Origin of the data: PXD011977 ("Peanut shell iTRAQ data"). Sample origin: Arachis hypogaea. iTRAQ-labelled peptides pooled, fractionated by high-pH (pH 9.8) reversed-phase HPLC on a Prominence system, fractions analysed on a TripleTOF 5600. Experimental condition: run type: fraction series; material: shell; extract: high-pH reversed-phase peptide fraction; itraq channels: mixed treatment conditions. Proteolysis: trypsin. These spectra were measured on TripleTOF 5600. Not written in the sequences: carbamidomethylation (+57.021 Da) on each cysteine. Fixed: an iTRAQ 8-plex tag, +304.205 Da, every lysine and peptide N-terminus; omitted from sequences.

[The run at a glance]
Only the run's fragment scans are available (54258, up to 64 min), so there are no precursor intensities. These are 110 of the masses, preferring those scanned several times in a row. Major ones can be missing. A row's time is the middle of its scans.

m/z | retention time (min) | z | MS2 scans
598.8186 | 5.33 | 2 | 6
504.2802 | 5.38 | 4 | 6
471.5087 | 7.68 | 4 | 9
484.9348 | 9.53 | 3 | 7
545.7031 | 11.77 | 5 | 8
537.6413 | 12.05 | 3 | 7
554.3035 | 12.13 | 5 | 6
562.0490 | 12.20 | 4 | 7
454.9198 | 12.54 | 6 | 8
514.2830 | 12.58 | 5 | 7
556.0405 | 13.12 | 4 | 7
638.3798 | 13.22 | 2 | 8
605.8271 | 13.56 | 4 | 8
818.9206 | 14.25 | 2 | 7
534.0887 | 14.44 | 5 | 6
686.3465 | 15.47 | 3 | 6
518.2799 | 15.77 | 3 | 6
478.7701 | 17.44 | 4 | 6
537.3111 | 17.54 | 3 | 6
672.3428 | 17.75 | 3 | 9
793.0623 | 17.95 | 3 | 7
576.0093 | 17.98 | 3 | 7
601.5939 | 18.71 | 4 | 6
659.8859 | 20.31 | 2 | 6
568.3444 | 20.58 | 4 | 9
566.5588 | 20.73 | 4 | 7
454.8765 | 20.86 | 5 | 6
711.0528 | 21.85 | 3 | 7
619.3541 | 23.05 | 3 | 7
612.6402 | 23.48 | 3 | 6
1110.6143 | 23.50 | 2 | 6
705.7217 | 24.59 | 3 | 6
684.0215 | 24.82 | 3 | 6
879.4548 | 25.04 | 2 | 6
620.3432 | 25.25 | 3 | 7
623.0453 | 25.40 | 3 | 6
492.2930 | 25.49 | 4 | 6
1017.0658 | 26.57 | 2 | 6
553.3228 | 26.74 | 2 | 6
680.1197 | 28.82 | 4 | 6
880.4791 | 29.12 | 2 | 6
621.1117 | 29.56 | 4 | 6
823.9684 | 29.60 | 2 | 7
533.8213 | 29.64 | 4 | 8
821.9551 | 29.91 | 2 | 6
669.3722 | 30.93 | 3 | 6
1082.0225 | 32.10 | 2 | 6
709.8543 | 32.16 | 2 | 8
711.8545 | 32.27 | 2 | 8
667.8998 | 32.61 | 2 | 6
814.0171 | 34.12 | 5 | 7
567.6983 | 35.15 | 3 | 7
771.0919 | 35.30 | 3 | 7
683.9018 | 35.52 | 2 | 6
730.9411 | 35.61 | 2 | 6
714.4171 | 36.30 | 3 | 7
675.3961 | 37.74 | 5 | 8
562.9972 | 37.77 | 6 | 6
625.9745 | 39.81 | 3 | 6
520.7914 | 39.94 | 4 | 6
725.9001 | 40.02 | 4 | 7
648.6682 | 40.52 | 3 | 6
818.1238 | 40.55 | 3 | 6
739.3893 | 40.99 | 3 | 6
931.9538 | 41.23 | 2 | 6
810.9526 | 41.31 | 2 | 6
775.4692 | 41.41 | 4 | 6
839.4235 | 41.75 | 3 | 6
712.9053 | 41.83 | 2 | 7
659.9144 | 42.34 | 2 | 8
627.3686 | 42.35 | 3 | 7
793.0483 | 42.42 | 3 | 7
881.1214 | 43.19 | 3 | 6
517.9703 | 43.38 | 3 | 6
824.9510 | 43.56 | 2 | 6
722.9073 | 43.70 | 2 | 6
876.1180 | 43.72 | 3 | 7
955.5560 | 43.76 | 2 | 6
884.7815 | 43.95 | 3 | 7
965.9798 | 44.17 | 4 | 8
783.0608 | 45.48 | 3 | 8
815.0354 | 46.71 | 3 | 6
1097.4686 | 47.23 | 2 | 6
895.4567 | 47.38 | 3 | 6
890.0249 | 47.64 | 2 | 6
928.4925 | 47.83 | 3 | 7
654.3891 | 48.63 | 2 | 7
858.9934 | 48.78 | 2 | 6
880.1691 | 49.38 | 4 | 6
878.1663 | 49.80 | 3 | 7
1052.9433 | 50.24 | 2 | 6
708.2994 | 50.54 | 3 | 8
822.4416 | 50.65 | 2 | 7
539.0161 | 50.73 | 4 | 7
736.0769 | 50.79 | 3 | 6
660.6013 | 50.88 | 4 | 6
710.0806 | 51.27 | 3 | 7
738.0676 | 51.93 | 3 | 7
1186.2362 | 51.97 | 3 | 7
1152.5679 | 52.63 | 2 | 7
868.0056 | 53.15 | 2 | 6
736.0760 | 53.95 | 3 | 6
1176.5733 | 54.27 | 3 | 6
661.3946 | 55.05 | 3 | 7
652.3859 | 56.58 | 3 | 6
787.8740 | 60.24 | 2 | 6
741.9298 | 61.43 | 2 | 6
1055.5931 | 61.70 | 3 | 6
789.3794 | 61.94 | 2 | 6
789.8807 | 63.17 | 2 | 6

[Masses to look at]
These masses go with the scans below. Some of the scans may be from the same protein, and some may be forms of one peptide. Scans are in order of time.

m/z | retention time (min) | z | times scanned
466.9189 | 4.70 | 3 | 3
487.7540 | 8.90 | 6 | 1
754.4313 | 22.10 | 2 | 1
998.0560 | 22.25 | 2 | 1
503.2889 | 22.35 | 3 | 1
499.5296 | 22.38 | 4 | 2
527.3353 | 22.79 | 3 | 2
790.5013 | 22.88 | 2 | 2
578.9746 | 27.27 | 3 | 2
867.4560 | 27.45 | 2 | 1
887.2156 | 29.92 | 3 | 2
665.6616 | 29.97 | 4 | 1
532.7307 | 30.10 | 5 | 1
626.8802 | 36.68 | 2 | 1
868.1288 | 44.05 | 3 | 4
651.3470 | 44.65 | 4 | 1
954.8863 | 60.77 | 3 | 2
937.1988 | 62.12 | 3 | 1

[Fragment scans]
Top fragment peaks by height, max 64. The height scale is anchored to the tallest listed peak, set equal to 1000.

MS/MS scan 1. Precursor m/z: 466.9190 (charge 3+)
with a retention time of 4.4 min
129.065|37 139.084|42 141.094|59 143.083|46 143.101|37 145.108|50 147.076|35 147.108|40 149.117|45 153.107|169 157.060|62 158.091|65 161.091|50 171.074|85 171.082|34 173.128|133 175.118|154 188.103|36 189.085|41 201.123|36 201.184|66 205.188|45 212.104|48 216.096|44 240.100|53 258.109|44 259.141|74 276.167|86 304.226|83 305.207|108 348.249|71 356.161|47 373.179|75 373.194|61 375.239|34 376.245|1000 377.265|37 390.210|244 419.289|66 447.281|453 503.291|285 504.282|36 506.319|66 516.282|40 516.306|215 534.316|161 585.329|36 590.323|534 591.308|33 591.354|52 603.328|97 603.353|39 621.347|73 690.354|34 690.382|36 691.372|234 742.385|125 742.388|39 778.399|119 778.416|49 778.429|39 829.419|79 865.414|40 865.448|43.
Assigned peaks: y1-NH3 (158.09) | internal ST-CO (161.09) | internal ST-H2O (171.07) | internal SL-CO (173.13) | y1 (175.12) | internal NT-CO (188.10) | internal ST (189.09) | internal SL (201.12) | internal NT (216.10) | y2-NH3 (259.14) | y2 (276.17) | a1 (348.25) | y3-NH3 (373.18) | b1 (376.25) | y3 (390.21) | a2 (419.29) | b2 (447.28) | y4 (503.29) | a3 (506.32) | b3-H2O (516.31) | b3 (534.32) | y5 (590.32) | b4-H2O (603.33) | b4 (621.35) | y6 (691.37) | y7 (778.40) | y8 (865.45)
Hits: {"AASSSTSLNTR": "99%"}

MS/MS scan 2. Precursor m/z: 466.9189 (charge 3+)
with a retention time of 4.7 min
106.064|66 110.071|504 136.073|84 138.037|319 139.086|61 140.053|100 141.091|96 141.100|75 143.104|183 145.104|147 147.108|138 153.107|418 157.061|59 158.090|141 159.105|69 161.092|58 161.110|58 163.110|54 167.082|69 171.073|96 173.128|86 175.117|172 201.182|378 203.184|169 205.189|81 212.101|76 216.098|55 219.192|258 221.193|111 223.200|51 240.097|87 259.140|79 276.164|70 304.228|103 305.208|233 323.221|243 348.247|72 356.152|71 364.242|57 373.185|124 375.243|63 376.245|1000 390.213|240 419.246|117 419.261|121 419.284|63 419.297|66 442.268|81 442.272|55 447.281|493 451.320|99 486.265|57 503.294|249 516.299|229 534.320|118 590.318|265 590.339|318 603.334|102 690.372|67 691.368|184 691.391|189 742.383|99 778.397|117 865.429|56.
The same precursor as scan 1 and at about the same time. Shared peaks include scan 1's y1, y2, y3, y4, y5, y6, y7 and y8.
Assigned peaks: y1-NH3 (158.09) | y1 (175.12) | y2-NH3 (259.14) | y2 (276.16) | cleaved tag (305.21) | a1 (348.25) | y3-NH3 (373.19) | b1 (376.25) | y3 (390.21) | a2 (419.30) | b2 (447.28) | y4-NH3 (486.27) | y4 (503.29) | b3-H2O (516.30) | b3 (534.32) | y5 (590.32) | b4-H2O (603.33) | b5-H2O (690.37) | y6 (691.37) | y7 (778.40) | y8 (865.43)
Hits: {"AASSSTSLNTR": "99%"}

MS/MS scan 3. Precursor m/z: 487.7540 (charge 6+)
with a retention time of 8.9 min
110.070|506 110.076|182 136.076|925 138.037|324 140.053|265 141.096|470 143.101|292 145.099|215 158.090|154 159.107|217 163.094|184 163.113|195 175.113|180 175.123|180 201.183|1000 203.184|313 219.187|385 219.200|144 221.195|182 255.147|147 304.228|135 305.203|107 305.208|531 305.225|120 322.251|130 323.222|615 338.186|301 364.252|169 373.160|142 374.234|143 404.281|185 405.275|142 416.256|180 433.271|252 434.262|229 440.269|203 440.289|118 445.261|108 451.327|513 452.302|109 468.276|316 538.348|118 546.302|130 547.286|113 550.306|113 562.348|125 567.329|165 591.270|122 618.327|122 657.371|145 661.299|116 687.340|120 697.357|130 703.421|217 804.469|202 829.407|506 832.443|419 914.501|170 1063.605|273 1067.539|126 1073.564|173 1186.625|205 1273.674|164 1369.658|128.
Assigned peaks: none
Hits: no reliable match

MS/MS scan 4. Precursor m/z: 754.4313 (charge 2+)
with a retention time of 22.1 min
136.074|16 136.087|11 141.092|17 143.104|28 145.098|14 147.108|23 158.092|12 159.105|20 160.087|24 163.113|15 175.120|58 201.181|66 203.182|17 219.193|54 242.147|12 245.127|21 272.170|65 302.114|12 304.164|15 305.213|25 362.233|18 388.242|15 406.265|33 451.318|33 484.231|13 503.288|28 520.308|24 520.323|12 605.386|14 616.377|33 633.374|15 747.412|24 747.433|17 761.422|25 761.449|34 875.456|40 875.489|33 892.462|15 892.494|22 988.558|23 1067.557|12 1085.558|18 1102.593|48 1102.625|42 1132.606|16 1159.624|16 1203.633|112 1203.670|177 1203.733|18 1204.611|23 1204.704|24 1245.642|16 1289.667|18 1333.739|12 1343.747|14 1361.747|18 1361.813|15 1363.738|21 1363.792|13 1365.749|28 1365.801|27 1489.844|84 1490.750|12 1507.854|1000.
Assigned peaks: y1-NH3 (158.09) | y1 (175.12) | y2-NH3 (245.13) | cleaved tag (305.21) | b1 (406.27) | y5 (503.29) | b2 (520.31) | a3 (605.39) | y6 (616.38) | y7 (747.41) | b4 (761.45) | b5-NH3 (875.46) | y8 (875.49) | b5 (892.49) | y9 (988.56) | y10-NH3 (1085.56) | y10 (1102.59) | b10 (1333.74) | p (1507.85)
Hits: {"TNIQMIGALSR": "99%"}

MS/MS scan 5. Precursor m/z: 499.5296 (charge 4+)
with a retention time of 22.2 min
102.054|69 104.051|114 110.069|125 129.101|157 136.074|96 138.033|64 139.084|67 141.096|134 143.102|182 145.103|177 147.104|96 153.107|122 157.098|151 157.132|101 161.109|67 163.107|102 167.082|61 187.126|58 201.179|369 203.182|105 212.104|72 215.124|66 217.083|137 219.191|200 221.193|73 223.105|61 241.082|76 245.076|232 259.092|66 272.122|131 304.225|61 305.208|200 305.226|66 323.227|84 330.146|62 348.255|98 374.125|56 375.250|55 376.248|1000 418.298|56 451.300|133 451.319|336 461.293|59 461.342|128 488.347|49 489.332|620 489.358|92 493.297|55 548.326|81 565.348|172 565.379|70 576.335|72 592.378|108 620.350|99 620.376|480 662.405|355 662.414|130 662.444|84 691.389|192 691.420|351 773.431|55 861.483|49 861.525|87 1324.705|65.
Assigned peaks: immonium E (102.05) | immonium M (104.05) | internal GVD (272.12) | a1 (348.26) | b1 (376.25) | y1 (451.32) | a2 (461.34) | b2 (489.33) | y2-NH3 (548.33) | a3 (592.38) | b3 (620.38) | y3 (662.41) | b4 (691.42) | y4-H2O (773.43) | b6 (861.53)
Hits: {"AIMAIGVDEEPNK": "99%"}

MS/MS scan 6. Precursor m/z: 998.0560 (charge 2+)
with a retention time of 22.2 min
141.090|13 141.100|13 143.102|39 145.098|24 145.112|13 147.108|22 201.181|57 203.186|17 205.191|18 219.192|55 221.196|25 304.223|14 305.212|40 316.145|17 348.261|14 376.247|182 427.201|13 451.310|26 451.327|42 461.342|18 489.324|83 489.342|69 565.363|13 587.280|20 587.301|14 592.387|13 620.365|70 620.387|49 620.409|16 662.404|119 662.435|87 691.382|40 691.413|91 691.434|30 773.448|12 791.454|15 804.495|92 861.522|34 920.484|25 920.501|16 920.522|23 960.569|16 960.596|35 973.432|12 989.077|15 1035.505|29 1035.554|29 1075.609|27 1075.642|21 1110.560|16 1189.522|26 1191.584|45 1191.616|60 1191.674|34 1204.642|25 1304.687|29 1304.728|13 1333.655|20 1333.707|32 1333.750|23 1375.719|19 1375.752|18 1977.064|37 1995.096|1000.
The same neutral mass as scan 5, in a different charge state and at about the same time. Shared peaks include that scan's b1, b2, b3, b4, b6, y1 and y3.
Assigned peaks: cleaved tag (305.21) | a1 (348.26) | b1 (376.25) | y1 (451.31) | a2 (461.34) | b2 (489.34) | y2 (565.36) | y8-H2O++ (587.30) | a3 (592.39) | b3 (620.37) | y3 (662.40) | b4 (691.41) | y4-H2O (773.45) | y4 (791.45) | b5 (804.50) | b6 (861.52) | y5 (920.50) | b7 (960.60) | b8 (1075.61) | y8 (1191.62) | b9 (1204.64) | y9 (1304.69) | b10 (1333.71) | y10 (1375.75) | p (1995.10)
Hits: {"AIMAIGVDEEPNK": "99%"}

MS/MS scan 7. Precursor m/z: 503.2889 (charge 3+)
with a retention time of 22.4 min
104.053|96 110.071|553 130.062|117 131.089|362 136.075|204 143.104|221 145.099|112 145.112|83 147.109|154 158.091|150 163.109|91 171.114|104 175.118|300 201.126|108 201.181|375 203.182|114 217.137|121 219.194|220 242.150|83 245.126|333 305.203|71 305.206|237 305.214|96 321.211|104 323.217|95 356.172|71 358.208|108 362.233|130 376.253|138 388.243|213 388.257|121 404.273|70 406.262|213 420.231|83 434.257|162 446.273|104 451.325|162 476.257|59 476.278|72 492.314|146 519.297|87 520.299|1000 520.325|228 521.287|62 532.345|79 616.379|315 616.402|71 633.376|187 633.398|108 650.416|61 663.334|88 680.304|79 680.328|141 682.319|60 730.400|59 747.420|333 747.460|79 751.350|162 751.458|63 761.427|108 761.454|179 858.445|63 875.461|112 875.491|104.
Same neutral mass as scan 4, in a different charge state and at about the same time. Recurring here: that scan's b1, b2, b4, y1, y6, y7 and y8.
Assigned peaks: immonium M (104.05) | y1-NH3 (158.09) | y1 (175.12) | internal IGA (242.15) | y2-NH3 (245.13) | cleaved tag (305.21) | y3-NH3 (358.21) | b1 (406.26) | y4 (446.27) | a2 (492.31) | b2 (520.30) | y6 (616.38) | b3 (633.38) | y7-NH3 (730.40) | y7 (747.42) | b4 (761.45) | y8-NH3 (858.45) | b5-NH3 (875.46) | y8 (875.49)
Hits: {"TNIQMIGALSR": "99%"}

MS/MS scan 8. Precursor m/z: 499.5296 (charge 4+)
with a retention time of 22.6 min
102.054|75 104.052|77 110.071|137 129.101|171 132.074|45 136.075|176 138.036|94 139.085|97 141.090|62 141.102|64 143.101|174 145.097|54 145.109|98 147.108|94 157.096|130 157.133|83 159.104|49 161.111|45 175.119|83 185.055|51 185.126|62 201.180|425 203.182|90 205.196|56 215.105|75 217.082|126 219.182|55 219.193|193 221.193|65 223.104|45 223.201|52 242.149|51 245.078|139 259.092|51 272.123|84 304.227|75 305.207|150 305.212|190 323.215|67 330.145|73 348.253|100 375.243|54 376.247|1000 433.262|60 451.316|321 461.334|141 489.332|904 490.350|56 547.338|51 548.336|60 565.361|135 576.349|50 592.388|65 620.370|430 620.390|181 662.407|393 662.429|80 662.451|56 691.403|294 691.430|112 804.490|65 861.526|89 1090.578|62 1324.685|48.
The same precursor as scan 5 and at about the same time. The peaks in common include scan 5's b1, b2, b3, y1 and y3.
Assigned peaks: immonium E (102.05) | immonium M (104.05) | internal GV-CO (129.10) | internal GV (157.10) | internal AI-CO (157.13) | internal AI (185.13) | internal AIG (242.15) | internal EE (259.09) | internal GVD (272.12) | cleaved tag (305.21) | a1 (348.25) | b1 (376.25) | y1 (451.32) | a2 (461.33) | b2 (489.33) | y2-NH3 (548.34) | y2 (565.36) | b3 (620.37) | y3 (662.41) | b4 (691.40) | b5 (804.49)
Hits: {"AIMAIGVDEEPNK": "99%"}

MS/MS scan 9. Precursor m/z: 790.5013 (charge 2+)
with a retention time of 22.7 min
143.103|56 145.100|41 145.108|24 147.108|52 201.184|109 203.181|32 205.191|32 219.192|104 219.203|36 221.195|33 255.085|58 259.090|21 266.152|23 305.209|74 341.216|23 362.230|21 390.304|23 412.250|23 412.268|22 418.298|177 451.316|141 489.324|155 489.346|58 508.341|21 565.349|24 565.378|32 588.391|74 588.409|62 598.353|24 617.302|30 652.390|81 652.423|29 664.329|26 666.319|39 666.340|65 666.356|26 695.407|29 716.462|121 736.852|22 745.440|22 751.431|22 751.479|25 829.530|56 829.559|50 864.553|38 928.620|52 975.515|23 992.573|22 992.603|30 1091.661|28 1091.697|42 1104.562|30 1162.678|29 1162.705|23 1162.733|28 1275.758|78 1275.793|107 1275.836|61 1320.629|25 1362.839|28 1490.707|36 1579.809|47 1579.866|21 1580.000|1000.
Assigned peaks: a1 (390.30) | b1 (418.30) | y1 (451.32) | b2 (489.32) | y2 (508.34) | b3 (588.41) | y4 (652.39) | b4 (716.46) | b5 (829.56) | y6 (864.55) | b6 (928.62) | y7 (992.60) | y8 (1091.66) | y9 (1162.71) | p (1580.00)
Hits: {"LAVQLVSGGK": "99%"}

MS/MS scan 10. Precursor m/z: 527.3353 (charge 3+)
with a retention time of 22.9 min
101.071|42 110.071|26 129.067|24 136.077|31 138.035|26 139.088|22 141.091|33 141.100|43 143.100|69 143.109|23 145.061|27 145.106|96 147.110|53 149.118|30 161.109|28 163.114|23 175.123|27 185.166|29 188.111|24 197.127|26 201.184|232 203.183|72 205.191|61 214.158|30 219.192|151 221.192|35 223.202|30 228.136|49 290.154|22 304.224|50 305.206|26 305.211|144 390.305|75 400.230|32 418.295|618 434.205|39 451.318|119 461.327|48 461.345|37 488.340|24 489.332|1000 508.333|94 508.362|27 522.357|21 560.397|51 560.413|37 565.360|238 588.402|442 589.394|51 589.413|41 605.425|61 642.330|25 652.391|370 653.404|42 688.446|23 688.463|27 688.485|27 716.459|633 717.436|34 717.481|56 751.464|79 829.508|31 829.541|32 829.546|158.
Same neutral mass as scan 9, in a different charge state and at about the same time. The peaks in common include that scan's b1, b2, b3, b4, b5, y1, y2 and y4.
Assigned peaks: immonium Q (101.07) | internal SG (145.06) | cleaved tag (305.21) | a1 (390.31) | b1 (418.30) | y1 (451.32) | a2 (461.35) | b2 (489.33) | y2 (508.33) | a3 (560.41) | y3 (565.36) | b3 (588.40) | y4 (652.39) | a4 (688.46) | b4 (716.46) | y5 (751.46) | b5 (829.55)
Hits: {"LAVQLVSGGK": "99%"}

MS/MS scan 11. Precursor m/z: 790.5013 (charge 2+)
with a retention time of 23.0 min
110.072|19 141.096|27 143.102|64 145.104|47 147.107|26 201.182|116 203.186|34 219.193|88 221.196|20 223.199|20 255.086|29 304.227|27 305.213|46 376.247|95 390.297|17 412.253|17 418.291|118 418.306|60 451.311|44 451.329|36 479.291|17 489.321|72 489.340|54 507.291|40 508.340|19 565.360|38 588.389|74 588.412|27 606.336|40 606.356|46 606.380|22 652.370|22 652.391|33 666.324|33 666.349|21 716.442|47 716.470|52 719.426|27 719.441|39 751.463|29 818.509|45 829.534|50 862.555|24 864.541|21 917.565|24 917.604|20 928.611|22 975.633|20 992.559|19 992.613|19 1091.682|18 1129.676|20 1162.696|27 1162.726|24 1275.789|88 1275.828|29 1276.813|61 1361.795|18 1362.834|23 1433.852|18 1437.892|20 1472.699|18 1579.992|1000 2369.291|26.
The same precursor as scan 9 and at about the same time. The peaks in common include scan 9's b6, y1, y2, y4, y6, y7, y8 and y9.
Assigned peaks: cleaved tag (305.21) | a1 (390.30) | b1 (418.29) | y1 (451.31) | b2 (489.34) | y2 (508.34) | y3 (565.36) | b3 (588.41) | y4 (652.39) | b4 (716.47) | y5 (751.46) | b5 (829.53) | y6 (864.54) | b6 (928.61) | y7 (992.61) | y8 (1091.68) | b9 (1129.68) | y9 (1162.70) | p (1579.99)
Hits: {"LAVQLVSGGK": "99%"}

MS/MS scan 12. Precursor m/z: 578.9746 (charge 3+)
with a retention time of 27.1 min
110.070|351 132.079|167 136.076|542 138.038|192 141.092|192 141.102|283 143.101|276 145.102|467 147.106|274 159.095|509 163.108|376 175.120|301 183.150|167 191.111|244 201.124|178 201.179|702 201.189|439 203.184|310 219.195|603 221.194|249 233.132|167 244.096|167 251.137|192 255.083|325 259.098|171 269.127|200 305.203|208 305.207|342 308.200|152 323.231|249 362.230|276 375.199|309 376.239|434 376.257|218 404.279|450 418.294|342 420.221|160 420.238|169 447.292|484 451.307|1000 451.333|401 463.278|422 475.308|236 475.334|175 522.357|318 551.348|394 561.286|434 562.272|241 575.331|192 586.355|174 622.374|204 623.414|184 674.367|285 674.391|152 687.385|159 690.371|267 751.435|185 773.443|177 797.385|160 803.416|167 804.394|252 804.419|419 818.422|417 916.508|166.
Assigned peaks: immonium W (159.10) | y1 (175.12) | y3 (375.20) | b1 (376.26) | b2 (447.29) | y4 (561.29) | y5 (674.37) | b5 (690.37) | y6 (803.42) | y6 13C (804.42) | b6 (818.42) | y7 (916.51)
Hits: {"AAAGDQLEIWAER at M+1": "99%"}

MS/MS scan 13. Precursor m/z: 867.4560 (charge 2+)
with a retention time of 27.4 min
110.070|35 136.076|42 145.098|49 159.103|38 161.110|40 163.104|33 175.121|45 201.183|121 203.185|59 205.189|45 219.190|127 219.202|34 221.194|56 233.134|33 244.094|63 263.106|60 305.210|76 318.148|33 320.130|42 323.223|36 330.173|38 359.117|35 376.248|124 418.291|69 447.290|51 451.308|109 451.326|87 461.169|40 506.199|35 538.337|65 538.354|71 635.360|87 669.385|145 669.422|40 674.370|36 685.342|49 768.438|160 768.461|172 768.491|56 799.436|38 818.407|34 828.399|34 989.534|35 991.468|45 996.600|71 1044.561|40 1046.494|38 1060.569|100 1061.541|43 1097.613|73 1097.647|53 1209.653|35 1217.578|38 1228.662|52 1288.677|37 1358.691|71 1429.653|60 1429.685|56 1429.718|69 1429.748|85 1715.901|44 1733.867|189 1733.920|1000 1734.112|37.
Assigned peaks: y1 (175.12) | b2 (447.29) | y5 (674.37) | y8 (1044.56) | b8 (1060.57) | y12 (1358.69)
Hits: {"AAAGDQLEIWAER": "90%"}

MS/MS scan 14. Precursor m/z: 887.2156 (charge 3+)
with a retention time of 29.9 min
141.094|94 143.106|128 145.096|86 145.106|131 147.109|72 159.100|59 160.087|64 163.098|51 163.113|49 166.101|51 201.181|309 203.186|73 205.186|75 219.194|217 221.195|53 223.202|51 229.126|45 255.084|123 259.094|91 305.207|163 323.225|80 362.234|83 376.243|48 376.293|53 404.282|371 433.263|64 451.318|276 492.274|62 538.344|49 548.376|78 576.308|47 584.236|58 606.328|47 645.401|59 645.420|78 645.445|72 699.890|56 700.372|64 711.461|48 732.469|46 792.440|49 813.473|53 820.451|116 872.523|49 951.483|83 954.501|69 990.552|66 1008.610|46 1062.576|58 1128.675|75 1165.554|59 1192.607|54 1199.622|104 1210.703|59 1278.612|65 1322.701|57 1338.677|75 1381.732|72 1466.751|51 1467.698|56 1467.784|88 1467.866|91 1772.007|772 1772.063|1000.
Assigned peaks: a1 (376.29) | b1 (404.28) | y1 (451.32) | y2 (548.38) | y3 (645.42) | y4 (732.47) | b11++ (872.52) | y16++ (1128.68)
Hits: {"VPDAPKPVFLAIASPPK": "90%"}

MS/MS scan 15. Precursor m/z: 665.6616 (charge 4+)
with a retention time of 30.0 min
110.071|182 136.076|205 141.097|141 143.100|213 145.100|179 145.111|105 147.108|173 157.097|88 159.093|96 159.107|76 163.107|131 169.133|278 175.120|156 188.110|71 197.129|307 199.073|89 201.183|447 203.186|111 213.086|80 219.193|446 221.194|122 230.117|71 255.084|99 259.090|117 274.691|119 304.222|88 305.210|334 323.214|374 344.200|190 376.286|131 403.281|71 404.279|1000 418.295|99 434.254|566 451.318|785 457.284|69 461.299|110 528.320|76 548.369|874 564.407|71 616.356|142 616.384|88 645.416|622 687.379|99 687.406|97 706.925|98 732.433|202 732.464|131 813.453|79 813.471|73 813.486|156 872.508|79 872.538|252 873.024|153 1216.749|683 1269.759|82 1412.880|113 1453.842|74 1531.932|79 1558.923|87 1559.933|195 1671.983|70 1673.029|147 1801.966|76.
Same neutral mass as scan 14, in a different charge state and at about the same time. Shared peaks include scan 14's b1, b11++, y1, y2, y3 and y4.
Assigned peaks: internal PV-CO (169.13) | internal PV (197.13) | internal PD (213.09) | y2++ (274.69) | cleaved tag (305.21) | y3++ (323.21) | a1 (376.29) | b1 (404.28) | y1 (451.32) | internal PVFLA (528.32) | y2 (548.37) | b3 (616.36) | y3 (645.42) | b4 (687.41) | y4 (732.46) | internal PDAPK (813.47) | b11++ (872.54) | b6 (1216.75) | b8 (1412.88) | b9 (1559.93) | b10 (1673.03)
Hits: {"VPDAPKPVFLAIASPPK": "99%"}

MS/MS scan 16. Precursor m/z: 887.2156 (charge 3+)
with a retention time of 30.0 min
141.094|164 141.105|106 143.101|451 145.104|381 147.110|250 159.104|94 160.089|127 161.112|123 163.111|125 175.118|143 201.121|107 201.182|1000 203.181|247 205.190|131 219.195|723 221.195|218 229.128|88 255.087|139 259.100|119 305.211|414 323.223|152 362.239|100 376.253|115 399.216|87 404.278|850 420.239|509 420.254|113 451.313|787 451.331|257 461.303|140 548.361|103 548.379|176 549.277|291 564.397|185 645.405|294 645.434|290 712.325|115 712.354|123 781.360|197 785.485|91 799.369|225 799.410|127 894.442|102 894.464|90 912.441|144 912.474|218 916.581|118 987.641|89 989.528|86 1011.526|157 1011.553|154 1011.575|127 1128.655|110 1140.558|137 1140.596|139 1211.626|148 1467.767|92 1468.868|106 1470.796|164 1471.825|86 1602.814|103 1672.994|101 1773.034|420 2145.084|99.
Same precursor as scan 14 and at about the same time. Shared peaks include that scan's b1, y1, y2 and y3.
Assigned peaks: cleaved tag (305.21) | b1 (404.28) | y1 (451.31) | y2 (548.38) | y3 (645.43) | y5-H2O (785.49) | y6 (916.58) | b10 (1672.99)
Hits: {"VPDAPKPVFLAIASPPK": "90%"}

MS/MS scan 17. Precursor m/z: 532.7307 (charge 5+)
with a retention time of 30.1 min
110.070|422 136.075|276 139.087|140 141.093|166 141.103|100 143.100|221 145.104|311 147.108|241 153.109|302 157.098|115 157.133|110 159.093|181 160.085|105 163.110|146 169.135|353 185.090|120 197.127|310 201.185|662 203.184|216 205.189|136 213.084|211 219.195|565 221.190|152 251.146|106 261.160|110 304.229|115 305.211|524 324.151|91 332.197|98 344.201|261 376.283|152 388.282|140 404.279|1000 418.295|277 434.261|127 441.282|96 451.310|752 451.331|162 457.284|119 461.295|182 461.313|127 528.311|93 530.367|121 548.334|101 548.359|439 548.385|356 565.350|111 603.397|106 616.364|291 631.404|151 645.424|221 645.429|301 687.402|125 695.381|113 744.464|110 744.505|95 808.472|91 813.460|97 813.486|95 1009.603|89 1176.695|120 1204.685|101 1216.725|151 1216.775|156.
The same neutral mass as scan 15, in a different charge state and at about the same time. Shared peaks include that scan's b1, b3, b4, b6, y1 and y3.
Assigned peaks: cleaved tag (305.21) | a1 (376.28) | b1 (404.28) | y1 (451.31) | b3 (616.36) | y3 (645.42) | b4 (687.40) | b6 (1216.78)
Hits: {"VPDAPKPVFLAIASPPK": "90%"}

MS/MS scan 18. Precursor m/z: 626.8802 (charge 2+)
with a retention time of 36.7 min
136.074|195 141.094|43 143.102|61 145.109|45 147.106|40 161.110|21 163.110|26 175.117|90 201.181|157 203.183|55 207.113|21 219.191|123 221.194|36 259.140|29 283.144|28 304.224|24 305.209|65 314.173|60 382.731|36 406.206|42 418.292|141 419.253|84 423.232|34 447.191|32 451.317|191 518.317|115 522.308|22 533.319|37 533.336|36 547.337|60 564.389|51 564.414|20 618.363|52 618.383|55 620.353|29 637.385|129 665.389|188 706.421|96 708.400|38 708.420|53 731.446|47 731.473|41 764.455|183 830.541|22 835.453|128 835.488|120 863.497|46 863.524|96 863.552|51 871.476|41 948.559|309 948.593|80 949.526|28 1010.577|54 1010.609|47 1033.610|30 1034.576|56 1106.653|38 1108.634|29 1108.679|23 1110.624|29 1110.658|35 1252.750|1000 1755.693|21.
Assigned peaks: y1 (175.12) | y2-NH3 (259.14) | cleaved tag (305.21) | y3-NH3 (406.21) | b1 (418.29) | y3 (423.23) | y4 (522.31) | b2 (547.34) | p-NH3++ (618.36) | b3 (618.38) | y6 (706.42) | b4 (731.47) | b5 (830.54) | y7 (835.45) | p (1252.75)
Hits: {"IEALVFTR": "99%"}
Probably mixed in: NVFVVFYAGEK, 3+, precursor 627.69. Ions: y1 (451.32) | b3 (665.39) | y4 (708.42) | b4 (764.46) | b5 (863.52) | y5 (871.48)

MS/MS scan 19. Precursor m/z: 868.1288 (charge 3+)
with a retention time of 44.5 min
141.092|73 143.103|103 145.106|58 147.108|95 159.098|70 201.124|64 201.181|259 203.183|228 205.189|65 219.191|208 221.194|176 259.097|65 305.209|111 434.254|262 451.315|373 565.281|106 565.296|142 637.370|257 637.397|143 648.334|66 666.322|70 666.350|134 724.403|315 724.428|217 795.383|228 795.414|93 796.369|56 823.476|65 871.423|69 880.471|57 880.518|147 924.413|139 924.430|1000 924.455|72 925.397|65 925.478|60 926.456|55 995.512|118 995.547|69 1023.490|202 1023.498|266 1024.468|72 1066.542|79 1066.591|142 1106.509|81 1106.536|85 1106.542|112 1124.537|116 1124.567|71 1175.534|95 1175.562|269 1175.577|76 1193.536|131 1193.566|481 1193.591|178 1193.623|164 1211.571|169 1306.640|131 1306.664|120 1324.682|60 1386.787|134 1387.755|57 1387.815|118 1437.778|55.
Assigned peaks: internal VT (201.12) | cleaved tag (305.21) | b1 (434.25) | y1 (451.32) | b2 (565.30) | y3 (637.37) | b3-H2O (648.33) | b3 (666.35) | y4 (724.40) | b4 (795.38) | y5 (823.48) | y6 (880.52) | b5 (924.43) | y7 (995.55) | b6 (1023.50) | b7-H2O (1106.54) | b7 (1124.54) | b8-H2O (1193.57) | b8 (1211.57) | b9-H2O (1306.64) | b9 (1324.68)
Hits: {"EMTEEVTSILVADGVSGEK": "99%"}

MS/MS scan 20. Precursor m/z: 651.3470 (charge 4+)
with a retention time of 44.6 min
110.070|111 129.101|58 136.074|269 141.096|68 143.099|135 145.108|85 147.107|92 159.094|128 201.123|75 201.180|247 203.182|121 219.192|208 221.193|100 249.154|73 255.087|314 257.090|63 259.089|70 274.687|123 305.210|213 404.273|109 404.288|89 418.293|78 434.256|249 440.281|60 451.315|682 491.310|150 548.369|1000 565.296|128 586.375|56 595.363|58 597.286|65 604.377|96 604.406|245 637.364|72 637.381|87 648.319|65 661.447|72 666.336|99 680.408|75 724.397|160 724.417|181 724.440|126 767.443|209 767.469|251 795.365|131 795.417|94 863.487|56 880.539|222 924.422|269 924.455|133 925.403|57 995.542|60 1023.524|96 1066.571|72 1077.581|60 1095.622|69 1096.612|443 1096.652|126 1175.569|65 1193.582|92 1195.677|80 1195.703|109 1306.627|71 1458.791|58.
The same neutral mass as scan 19, in a different charge state and at about the same time. The peaks in common include scan 19's b1, b2, b3, b5, y1, y3, y4 and y7.
Assigned peaks: b1 (434.26) | y1 (451.32) | b2 (565.30) | y3 (637.38) | b3 (666.34) | y4 (724.42) | y6-NH3 (863.49) | b5 (924.42) | y7 (995.54) | y8 (1066.57) | b8-H2O (1193.58) | b9-H2O (1306.63)
Hits: {"EMTEEVTSILVADGVSGEK": "99%"}

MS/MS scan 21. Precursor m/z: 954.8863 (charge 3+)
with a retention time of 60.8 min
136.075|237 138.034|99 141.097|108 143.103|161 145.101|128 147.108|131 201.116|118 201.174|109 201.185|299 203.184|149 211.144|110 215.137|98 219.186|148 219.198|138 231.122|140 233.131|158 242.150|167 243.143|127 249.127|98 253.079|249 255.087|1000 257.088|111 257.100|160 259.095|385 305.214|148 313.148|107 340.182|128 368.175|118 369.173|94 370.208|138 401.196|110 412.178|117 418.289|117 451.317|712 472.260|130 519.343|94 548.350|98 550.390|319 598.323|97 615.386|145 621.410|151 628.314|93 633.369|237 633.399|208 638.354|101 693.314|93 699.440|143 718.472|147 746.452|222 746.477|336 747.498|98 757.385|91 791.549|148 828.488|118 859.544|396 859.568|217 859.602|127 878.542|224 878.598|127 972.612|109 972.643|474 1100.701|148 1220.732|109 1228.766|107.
Assigned peaks: internal GLA (242.15) | cleaved tag (305.21) | internal IQQ (370.21) | b1 (418.29) | y1 (451.32) | b2 (519.34) | y2 (550.39) | b3-H2O (615.39) | b3 (633.40) | b4 (746.48) | b5 (859.54) | b6 (972.64) | b7 (1100.70) | y10 (1220.73) | b8 (1228.77)
Hits: {"LTNIIIQQLDDAAGDVSGLAVK": "99%"}

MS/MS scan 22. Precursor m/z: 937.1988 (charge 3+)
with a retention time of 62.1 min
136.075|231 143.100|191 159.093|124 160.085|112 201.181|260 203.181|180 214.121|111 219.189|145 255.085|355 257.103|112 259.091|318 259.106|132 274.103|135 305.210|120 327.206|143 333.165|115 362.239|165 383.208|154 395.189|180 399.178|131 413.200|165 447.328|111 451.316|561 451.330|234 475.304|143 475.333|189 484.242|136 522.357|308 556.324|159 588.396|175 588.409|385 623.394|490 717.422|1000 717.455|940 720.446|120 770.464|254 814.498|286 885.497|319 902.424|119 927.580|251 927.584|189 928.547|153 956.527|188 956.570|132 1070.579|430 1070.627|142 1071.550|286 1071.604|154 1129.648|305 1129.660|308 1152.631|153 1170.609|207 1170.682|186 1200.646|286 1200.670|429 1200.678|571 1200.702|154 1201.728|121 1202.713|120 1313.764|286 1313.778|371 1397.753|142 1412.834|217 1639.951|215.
Assigned peaks: internal SDA (274.10) | cleaved tag (305.21) | b1 (362.24) | internal PISD (413.20) | a2 (447.33) | y1 (451.32) | internal PISDA (484.24) | y2 (522.36) | b3 (588.40) | y3 (623.39) | b4 (717.46) | y4 (770.46) | b5 (814.50) | y5 (885.50) | b6 (927.58) | y6 (956.53) | y7 (1071.55) | b8 (1129.65) | y8-H2O (1152.63) | y8 (1170.61) | b9 (1200.68) | b10 (1313.76) | y10 (1397.75) | b11 (1412.83) | b13 (1639.95)
Hits: {"GIIEPISDAIVNLVN(+0.98)ADFTAK": "60%", "GIIEPISDAIVN(+0.98)LVNADFTAK": "15%", "GIIEPISDAIVNLVNADFTAK at M+1": "15%"}

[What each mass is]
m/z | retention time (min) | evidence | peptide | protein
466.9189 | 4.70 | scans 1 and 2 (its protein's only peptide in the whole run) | AASSSTSLNTR | HTH cro/C1-type domain-containing protein (A0A445CI67) (rests on one peptide)
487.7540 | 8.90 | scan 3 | unassigned | -
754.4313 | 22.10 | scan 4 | TNIQMIGALSR | Cullin-associated NEDD8-dissociated protein 1 (A0A445EL13)
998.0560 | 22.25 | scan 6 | AIMAIGVDEEPNK | D-3-phosphoglycerate dehydrogenase (A0A444ZB77)
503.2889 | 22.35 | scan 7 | TNIQMIGALSR | Cullin-associated NEDD8-dissociated protein 1 (A0A445EL13)
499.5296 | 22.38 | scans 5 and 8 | AIMAIGVDEEPNK | D-3-phosphoglycerate dehydrogenase (A0A444ZB77)
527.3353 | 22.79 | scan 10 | LAVQLVSGGK | D-3-phosphoglycerate dehydrogenase (A0A444ZB77)
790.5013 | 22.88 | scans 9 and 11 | LAVQLVSGGK | D-3-phosphoglycerate dehydrogenase (A0A444ZB77)
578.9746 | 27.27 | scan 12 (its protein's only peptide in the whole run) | AAAGDQLEIWAER at M+1 | SRP54-type proteins GTP-binding domain-containing protein (A0A445D2T7) (rests on one peptide)
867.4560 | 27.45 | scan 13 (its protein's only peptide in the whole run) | AAAGDQLEIWAER | SRP54-type proteins GTP-binding domain-containing protein (A0A445D2T7) (rests on one peptide)
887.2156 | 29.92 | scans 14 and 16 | VPDAPKPVFLAIASPPK | FAD-binding FR-type domain-containing protein (A0A445BET8)
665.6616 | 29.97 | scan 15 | VPDAPKPVFLAIASPPK | FAD-binding FR-type domain-containing protein (A0A445BET8)
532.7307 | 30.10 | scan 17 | VPDAPKPVFLAIASPPK | FAD-binding FR-type domain-containing protein (A0A445BET8)
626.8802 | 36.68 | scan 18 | IEALVFTR | Cullin-associated NEDD8-dissociated protein 1 (A0A445EL13)
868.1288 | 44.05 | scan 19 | EMTEEVTSILVADGVSGEK | FAD-binding FR-type domain-containing protein (A0A445BET8)
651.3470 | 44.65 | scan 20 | EMTEEVTSILVADGVSGEK | FAD-binding FR-type domain-containing protein (A0A445BET8)
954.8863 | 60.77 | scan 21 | LTNIIIQQLDDAAGDVSGLAVK | Cullin-associated NEDD8-dissociated protein 1 (A0A445EL13)
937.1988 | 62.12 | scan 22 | GIIEPISDAIVNLVN(+0.98)ADFTAK (modification uncertain) | D-3-phosphoglycerate dehydrogenase (A0A444ZB77)

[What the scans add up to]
- Scans 4, 7, 18 and 21: 3 peptides of Cullin-associated NEDD8-dissociated protein 1 (Ahy_A01g000611, A0A445EL13). These scans cover residues 47-68, 228-238 and 486-493 of its 1217 residues.
- Scans 5, 6, 8, 9, 10, 11 and 22: 3 peptides of D-3-phosphoglycerate dehydrogenase (Ahy_B04g068939, A0A444ZB77). These scans cover residues 424-433, 463-483 and 597-609 of its 629 residues.
- Scans 14, 15, 16, 17, 19 and 20: 2 peptides of FAD-binding FR-type domain-containing protein (Ahy_A09g042124, A0A445BET8). These scans cover residues 110-126 and 298-316 of its 321 residues.